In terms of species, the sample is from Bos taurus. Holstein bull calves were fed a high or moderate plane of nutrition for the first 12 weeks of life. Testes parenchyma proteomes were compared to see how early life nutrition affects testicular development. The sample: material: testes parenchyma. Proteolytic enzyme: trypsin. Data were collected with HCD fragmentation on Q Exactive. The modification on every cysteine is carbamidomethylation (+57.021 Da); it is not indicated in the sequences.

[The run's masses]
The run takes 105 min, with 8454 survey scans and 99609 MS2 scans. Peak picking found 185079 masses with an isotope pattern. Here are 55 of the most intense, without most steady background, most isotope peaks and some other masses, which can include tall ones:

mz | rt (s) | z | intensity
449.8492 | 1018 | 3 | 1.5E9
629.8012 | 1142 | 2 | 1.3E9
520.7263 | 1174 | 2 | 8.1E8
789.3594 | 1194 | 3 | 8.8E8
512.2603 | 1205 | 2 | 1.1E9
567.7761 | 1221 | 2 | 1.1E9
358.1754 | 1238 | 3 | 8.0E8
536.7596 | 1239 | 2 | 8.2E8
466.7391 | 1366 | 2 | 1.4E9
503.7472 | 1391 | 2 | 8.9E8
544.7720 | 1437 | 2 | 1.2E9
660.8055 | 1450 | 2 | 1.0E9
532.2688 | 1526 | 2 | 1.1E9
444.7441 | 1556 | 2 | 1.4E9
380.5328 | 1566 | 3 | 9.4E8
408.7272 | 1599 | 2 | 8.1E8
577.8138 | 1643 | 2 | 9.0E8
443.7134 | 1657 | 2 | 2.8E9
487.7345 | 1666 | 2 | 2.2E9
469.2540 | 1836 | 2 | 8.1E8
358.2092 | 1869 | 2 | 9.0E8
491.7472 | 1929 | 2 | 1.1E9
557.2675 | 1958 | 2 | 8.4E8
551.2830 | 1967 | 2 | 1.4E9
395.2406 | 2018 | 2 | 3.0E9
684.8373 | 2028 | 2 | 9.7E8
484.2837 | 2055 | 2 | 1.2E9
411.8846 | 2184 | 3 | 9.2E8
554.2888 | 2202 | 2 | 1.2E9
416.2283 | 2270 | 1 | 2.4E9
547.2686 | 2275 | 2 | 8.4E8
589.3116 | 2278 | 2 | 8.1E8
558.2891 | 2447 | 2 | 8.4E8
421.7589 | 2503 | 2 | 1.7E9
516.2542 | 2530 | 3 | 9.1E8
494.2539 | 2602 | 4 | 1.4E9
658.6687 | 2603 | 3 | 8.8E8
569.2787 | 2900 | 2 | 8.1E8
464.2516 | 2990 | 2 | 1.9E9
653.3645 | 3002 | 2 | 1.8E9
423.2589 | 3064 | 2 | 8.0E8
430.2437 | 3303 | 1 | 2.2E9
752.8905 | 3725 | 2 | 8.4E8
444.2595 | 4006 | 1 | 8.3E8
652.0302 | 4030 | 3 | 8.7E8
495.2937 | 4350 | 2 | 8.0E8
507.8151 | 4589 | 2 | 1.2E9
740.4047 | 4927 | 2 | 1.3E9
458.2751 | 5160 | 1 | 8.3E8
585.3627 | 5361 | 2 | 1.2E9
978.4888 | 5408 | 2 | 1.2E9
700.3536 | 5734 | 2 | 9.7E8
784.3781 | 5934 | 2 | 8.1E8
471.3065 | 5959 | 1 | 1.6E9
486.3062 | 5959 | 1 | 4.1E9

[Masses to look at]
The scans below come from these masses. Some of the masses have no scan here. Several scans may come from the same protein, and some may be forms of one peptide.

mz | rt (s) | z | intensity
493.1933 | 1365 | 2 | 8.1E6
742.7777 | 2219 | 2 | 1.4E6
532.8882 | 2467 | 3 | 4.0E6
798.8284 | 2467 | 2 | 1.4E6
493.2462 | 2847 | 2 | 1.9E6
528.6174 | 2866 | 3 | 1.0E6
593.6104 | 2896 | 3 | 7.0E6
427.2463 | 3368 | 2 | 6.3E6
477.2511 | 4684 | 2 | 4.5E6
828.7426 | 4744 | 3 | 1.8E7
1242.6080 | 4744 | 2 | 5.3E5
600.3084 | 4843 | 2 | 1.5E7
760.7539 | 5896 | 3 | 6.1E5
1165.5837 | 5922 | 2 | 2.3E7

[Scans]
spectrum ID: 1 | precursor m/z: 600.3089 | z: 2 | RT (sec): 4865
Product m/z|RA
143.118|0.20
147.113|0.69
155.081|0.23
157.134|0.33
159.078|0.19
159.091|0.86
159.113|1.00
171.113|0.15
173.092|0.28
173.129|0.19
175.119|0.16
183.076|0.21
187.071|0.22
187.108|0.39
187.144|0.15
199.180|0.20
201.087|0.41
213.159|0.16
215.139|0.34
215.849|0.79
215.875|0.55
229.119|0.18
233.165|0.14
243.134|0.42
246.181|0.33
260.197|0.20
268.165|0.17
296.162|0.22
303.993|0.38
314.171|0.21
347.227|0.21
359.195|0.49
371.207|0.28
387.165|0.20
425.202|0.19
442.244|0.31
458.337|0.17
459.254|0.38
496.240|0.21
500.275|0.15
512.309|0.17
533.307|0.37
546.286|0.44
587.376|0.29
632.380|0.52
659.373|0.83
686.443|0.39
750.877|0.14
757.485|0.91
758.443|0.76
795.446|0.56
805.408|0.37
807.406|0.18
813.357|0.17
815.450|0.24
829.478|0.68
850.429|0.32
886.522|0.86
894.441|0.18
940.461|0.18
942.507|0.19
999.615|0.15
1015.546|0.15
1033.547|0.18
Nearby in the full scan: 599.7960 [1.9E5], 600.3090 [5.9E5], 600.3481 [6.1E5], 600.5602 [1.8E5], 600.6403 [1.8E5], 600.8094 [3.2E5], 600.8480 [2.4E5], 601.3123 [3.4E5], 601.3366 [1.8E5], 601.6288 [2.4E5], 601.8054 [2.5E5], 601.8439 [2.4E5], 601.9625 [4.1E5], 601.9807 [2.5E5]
Annotation:
159.091 immonium W
147.113 y(1)
795.446 y(6)
632.380 y(5)
533.307 y(4)
246.181 y(2)
187.071 b(2)
347.227 y(3)
387.165 b(4)-H2O
159.078 a(2)
942.507 y(7)
First choice: EGAFYVWTVK (confidence 0.99)
Probably mixed in: EALEAVEVLVK, charge 2, m/z 600.35; its peaks: b(2) 201.087, b(3) 314.171, y(4) 458.337, y(5) 587.376, y(6) 686.443, y(7) 757.485, y(8) 886.522

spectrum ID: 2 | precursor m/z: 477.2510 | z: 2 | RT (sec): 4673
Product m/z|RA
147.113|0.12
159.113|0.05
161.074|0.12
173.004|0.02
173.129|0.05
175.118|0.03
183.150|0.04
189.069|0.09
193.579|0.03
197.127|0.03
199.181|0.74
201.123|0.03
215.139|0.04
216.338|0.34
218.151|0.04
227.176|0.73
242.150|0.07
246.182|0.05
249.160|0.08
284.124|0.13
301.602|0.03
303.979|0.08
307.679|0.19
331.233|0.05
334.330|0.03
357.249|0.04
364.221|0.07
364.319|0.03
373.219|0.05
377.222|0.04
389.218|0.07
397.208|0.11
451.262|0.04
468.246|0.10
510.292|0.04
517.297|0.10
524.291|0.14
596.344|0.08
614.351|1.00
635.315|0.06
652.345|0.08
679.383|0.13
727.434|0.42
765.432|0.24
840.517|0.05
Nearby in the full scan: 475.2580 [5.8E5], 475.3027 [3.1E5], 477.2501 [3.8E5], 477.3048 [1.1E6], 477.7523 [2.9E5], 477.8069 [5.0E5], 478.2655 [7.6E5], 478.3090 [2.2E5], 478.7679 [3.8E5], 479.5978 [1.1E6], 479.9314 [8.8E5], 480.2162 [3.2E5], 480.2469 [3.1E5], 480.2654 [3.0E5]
Annotation:
765.432 y(6)
524.291 y(4)
147.113 y(1)
161.074 a(2)
468.246 p-H2O++
189.069 b(2)
652.345 y(5)
635.315 y(5)-NH3
246.182 y(2)
377.222 y(3)
First choice: GMLQFMVK (confidence 0.99)

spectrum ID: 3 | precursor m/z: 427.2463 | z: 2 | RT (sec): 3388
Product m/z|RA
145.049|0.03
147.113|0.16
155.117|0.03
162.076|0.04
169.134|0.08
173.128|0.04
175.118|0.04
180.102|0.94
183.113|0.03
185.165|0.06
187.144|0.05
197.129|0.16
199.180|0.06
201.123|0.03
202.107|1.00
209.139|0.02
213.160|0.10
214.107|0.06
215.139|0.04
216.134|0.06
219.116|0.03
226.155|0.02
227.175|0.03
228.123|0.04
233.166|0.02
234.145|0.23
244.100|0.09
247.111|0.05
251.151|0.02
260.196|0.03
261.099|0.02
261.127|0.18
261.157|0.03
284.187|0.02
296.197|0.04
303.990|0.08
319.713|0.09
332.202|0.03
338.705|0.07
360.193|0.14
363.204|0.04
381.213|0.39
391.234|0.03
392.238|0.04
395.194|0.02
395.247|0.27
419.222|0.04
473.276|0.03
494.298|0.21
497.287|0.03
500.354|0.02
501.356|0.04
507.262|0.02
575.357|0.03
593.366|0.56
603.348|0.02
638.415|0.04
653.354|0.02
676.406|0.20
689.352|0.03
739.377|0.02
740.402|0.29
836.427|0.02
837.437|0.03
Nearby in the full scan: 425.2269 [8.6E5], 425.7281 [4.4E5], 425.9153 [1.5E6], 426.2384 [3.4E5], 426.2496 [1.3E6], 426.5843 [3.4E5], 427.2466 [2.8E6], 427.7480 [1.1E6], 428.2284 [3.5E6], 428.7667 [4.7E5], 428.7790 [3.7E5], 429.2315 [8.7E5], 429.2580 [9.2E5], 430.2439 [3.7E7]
Annotation:
593.366 y(5)
381.213 y(3)
740.402 y(6)
395.247 p-CH4SO++
234.145 y(2)
494.298 y(4)
676.406 y(6)-CH4SO
261.127 b(2)
147.113 y(1)
197.129 b(2)-CH4SO
360.193 b(3)
216.134 y(2)-H2O
296.197 b(3)-CH4SO
363.204 y(3)-H2O
332.202 a(3)
575.357 y(5)-H2O
473.276 b(4)
507.262 M(ox)VIF internal
First choice: LM(ox)VIFSK (confidence 0.99)

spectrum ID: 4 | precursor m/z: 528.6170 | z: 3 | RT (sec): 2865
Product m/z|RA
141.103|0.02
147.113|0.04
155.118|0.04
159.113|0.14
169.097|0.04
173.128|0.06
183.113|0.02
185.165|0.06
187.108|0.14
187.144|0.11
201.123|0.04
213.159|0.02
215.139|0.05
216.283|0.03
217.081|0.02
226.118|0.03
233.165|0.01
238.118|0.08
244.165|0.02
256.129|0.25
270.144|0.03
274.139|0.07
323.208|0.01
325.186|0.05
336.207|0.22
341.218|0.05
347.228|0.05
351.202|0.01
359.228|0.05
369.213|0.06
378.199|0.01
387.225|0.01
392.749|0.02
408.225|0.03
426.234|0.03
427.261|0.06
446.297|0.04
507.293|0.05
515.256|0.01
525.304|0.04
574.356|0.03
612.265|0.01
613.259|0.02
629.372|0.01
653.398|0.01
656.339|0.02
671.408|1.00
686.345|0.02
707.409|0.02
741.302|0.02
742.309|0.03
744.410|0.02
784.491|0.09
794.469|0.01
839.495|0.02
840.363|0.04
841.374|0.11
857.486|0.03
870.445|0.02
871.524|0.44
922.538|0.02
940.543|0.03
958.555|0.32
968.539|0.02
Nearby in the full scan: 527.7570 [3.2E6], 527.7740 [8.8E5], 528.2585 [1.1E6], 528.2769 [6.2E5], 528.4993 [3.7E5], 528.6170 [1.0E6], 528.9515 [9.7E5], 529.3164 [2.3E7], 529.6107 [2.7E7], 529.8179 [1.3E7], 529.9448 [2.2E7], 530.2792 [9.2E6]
Annotation:
274.139 y(3)-NH3
185.165 a(2)
147.113 y(1)
686.345 y(13)++
870.445 y(8)
213.159 b(2)
515.256 y(5)
378.199 y(4)
First choice: VITTDALQNLHSGSK (confidence 0.90)

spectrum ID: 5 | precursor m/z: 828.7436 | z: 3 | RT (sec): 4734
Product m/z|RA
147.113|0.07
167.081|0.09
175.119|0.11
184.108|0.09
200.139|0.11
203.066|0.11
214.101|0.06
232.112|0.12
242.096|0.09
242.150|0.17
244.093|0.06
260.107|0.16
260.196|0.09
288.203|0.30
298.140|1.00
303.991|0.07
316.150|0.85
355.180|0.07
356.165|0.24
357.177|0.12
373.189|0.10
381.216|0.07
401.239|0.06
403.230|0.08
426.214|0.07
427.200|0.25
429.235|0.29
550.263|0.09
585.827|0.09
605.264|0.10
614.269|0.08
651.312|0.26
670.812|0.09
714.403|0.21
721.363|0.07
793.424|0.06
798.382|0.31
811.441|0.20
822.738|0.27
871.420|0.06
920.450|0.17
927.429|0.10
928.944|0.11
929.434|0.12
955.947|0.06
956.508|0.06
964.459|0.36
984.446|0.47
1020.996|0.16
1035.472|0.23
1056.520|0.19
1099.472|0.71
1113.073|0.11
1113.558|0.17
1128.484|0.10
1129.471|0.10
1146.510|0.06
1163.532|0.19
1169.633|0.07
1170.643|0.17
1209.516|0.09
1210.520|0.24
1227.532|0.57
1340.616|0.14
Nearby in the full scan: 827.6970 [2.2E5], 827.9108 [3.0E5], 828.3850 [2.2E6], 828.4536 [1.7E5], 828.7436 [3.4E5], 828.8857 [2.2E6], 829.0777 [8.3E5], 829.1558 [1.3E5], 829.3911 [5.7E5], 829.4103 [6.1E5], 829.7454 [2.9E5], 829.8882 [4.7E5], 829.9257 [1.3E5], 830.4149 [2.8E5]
Annotation:
964.459 y(16)++
798.382 y(13)-NH3++
822.738 p-H2O+++
427.200 b(4)-NH3
356.165 b(3)-NH3
714.403 y(6)
1056.520 y(18)++
260.107 b(2)
1020.996 y(17)++
232.112 a(2)
1113.073 y(19)++
928.944 y(15)++
373.189 b(3)
242.096 b(2)-H2O
260.196 y(2)
147.113 y(1)
426.214 b(4)-H2O
355.180 b(3)-H2O
871.420 y(14)++
955.947 y(16)-NH3++
First choice: QMIAIADENQNHYLEPEEVLK (confidence 0.90)
Probably mixed in: DSLLQDGEFTM(ox)DLR, charge 2, m/z 828.38; its peaks: y(1) 175.119, b(2) 203.066, y(2) 288.203, b(3) 316.150, y(3) 403.230, b(4) 429.235, y(4) 550.263, y(5) 651.312, y(7) 927.429, y(8) 984.446, y(9) 1099.472, y(10) 1227.532, y(11) 1340.616

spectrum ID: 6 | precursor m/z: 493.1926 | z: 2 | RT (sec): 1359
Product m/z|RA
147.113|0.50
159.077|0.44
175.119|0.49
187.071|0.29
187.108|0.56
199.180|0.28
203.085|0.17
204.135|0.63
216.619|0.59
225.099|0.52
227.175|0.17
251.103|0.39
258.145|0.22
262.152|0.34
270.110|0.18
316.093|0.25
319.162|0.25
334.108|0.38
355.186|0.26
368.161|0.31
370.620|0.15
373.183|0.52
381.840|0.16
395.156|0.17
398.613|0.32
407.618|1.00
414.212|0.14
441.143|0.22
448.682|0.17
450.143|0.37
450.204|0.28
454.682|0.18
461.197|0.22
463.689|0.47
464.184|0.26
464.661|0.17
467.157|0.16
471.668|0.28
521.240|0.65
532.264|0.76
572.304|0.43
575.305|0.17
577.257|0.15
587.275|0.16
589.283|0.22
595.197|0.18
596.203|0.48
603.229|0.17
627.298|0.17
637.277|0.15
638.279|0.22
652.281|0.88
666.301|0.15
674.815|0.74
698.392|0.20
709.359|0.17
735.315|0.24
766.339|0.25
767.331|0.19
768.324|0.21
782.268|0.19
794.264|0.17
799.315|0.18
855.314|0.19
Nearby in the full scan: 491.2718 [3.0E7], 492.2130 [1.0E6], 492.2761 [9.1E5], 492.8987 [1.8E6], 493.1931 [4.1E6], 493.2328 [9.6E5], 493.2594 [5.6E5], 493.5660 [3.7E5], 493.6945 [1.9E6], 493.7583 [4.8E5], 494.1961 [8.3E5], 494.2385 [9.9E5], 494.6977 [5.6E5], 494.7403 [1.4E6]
Annotation:
652.281 y(6)
521.240 y(5)
204.135 y(2)
187.108 y(2)-NH3
147.113 y(1)
159.077 a(2)
334.108 b(3)
187.071 b(2)
450.204 y(4)
316.093 b(3)-H2O
319.162 y(3)
735.315 y(7)-CH4SO
461.197 p-CH4SO++
270.110 b(3)-CH4SO
799.315 y(7)
603.229 b(6)-CH4SO
First choice: DAM(ox)MAMN(deam)GK (confidence 0.99)

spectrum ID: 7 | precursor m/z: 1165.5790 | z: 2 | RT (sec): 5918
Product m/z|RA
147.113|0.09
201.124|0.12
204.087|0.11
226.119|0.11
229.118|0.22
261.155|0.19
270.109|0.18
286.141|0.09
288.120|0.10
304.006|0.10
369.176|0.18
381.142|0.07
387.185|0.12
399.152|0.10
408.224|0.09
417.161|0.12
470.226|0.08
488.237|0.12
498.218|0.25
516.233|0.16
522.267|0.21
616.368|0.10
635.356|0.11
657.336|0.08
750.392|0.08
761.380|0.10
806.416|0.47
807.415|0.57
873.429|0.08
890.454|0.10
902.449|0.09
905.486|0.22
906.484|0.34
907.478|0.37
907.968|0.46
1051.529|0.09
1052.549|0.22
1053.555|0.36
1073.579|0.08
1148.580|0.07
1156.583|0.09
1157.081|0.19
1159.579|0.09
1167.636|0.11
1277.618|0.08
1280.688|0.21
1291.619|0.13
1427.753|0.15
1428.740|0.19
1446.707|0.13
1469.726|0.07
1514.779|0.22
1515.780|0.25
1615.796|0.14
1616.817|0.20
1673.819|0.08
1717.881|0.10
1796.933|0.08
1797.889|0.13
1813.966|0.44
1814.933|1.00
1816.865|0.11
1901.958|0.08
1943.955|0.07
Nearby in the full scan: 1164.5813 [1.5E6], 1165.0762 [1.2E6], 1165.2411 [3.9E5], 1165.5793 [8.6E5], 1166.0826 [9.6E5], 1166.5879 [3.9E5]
Annotation:
1157.081 p-NH3++
1446.707 y(12)
226.119 b(2)-NH3
616.368 y(5)
1156.583 p-H2O++
147.113 y(1)
1673.819 y(14)
1901.958 y(16)
1073.579 y(9)
657.336 b(5)
First choice: NKWDLNIDEETQEVLENLK (confidence 0.90)

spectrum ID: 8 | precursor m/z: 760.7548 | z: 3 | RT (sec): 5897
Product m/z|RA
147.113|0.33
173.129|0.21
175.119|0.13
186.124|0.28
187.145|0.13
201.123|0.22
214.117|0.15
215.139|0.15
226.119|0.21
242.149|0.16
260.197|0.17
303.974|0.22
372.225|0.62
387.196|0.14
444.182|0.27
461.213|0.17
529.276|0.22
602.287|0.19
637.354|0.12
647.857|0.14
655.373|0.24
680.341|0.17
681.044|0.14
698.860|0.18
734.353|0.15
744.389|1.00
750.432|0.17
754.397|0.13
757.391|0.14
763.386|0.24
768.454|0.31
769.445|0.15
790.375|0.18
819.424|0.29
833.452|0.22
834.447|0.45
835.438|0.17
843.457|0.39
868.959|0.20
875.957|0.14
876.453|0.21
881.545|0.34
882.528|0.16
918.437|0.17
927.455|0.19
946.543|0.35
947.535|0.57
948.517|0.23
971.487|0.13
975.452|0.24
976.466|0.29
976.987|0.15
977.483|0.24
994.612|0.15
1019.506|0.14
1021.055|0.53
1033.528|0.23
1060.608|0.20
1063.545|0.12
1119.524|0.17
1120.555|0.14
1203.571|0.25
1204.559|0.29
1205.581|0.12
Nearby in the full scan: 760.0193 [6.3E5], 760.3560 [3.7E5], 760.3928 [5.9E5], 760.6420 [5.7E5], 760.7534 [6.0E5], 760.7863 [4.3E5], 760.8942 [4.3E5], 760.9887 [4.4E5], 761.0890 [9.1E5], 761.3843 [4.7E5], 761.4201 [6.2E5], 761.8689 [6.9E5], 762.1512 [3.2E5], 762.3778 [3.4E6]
Annotation:
744.389 y(7)
372.225 y(3)
843.457 y(8)
881.545 b(8)
147.113 y(1)
768.454 b(7)
444.182 SNNQ internal
655.373 b(6)
750.432 b(7)-H2O
994.612 b(9)
637.354 b(6)-H2O
First choice: IPTLETILISNNQVGSLDPQK (confidence 0.90)

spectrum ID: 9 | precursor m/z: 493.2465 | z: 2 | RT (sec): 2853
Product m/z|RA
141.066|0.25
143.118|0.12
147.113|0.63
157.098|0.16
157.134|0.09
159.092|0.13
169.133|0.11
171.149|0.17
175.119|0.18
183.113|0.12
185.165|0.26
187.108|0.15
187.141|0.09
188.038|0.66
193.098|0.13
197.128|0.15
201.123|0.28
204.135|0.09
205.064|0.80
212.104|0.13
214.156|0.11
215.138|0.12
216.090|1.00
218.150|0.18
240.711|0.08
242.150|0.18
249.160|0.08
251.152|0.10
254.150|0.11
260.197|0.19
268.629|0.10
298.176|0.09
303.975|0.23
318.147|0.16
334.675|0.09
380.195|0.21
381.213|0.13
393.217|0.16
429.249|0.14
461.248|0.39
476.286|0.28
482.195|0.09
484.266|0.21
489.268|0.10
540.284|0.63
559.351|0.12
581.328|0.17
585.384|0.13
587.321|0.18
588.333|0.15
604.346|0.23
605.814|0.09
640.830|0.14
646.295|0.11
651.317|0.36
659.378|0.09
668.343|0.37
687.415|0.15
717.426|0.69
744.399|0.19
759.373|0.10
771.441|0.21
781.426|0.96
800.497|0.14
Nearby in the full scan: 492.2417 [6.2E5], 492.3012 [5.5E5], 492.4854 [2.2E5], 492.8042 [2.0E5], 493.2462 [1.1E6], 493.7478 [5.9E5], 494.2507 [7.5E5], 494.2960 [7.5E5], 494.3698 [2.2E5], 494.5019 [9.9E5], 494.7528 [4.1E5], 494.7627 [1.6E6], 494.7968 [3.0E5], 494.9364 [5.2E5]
Annotation:
781.426 y(6)
205.064 b(2)
717.426 y(6)-CH4SO
147.113 y(1)
540.284 y(4)
461.248 p-CH4SO++
668.343 y(5)
651.317 y(5)-NH3
476.286 y(4)-CH4SO
141.066 b(2)-CH4SO
604.346 y(5)-CH4SO
318.147 b(3)
393.217 y(3)
254.150 b(3)-CH4SO
334.675 y(5)++
First choice: GM(ox)LQFM(ox)VK (confidence 0.99)
Probably mixed in: SPLQSVVVR, charge 2, m/z 492.80; its peaks: y(1) 175.119, b(3) 298.176, y(5) 559.351, y(6) 687.415, y(7) 800.497

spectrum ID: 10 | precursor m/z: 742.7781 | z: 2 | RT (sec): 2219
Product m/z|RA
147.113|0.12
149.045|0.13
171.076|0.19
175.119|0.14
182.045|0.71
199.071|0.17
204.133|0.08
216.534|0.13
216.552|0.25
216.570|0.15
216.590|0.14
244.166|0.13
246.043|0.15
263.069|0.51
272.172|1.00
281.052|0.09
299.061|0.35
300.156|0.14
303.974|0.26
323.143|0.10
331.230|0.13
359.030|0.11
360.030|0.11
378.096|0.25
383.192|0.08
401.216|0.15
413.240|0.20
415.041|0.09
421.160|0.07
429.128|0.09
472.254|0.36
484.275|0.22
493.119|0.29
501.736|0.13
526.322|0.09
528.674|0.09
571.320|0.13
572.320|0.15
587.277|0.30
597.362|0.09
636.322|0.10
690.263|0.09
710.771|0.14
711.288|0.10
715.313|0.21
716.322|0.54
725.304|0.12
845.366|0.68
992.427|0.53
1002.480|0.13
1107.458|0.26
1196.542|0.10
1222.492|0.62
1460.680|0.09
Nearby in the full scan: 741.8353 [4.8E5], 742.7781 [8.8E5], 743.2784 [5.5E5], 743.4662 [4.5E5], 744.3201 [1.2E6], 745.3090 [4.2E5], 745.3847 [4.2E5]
Annotation:
272.172 y(2)
845.366 y(7)
1222.492 y(10)
716.322 y(6)
992.427 y(8)
263.069 b(2)
472.254 y(4)
587.277 y(5)
493.119 b(4)
1107.458 y(9)
378.096 b(3)
199.071 b(2)-CH4SO
401.216 y(3)
175.119 y(1)
429.128 b(4)-CH4SO
First choice: DM(ox)DDFEEDAEPR (confidence 0.99)

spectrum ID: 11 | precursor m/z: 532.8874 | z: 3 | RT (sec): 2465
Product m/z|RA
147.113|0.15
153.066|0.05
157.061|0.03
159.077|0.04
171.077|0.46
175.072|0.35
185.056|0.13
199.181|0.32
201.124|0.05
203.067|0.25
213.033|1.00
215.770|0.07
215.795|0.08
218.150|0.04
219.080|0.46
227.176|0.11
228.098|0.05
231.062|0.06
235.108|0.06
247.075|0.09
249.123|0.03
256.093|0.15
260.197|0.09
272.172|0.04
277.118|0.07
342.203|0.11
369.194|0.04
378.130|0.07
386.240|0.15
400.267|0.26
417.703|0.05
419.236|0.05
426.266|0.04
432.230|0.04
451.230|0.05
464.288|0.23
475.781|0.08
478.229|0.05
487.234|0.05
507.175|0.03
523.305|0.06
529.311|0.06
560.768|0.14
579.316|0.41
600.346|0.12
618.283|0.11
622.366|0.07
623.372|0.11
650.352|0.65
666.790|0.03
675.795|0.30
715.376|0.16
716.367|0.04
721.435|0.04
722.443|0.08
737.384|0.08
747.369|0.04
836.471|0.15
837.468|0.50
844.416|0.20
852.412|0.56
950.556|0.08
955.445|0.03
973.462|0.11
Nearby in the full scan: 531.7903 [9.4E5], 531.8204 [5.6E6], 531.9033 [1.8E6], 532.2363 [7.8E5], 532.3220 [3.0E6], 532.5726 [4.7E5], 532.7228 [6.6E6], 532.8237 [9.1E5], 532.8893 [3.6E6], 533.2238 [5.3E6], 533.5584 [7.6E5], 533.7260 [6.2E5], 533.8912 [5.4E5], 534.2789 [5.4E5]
Annotation:
219.080 a(2)
675.795 y(11)++
400.267 y(3)
844.416 y(7)
715.376 y(6)
147.113 y(1)
560.768 y(9)++
600.346 y(5)
618.283 y(10)++
973.462 y(8)
247.075 b(2)
378.130 DDF internal
529.311 y(4)
487.234 y(8)++
478.229 y(8)-H2O++
507.175 DDFE internal
666.790 y(11)-H2O++
955.445 y(8)-H2O
First choice: DMDDFEEDAEPRK (confidence 0.99)

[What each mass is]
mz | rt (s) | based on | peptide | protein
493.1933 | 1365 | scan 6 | DAM(ox)MAMN(deam)GK | CIRBP
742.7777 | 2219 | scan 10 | DM(ox)DDFEEDAEPR | SDF4
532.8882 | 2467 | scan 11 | DMDDFEEDAEPRK | SDF4
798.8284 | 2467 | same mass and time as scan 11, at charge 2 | DMDDFEEDAEPRK | SDF4
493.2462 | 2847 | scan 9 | GM(ox)LQFM(ox)VK | SDF4
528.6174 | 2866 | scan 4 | VITTDALQNLHSGSK | MAGI1
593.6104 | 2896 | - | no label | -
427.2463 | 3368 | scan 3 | LM(ox)VIFSK | SDF4
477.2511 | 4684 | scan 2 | GMLQFMVK | SDF4
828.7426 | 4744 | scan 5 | QMIAIADENQNHYLEPEEVLK | SDF4
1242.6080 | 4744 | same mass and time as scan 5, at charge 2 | QMIAIADENQNHYLEPEEVLK | SDF4
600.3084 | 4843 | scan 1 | EGAFYVWTVK | SPATA20
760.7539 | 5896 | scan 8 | IPTLETILISNNQVGSLDPQK | LRRC40
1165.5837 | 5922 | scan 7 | NKWDLNIDEETQEVLENLK | SDF4

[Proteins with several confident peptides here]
- Scans 2, 3, 5, 7, 9, 10 and 11: 6 peptides of 45 kDa calcium-binding protein (SDF4, Q3ZBZ1). These scans cover residues 79-91, 96-102, 176-194, 225-232 and 314-334 of its 355 residues.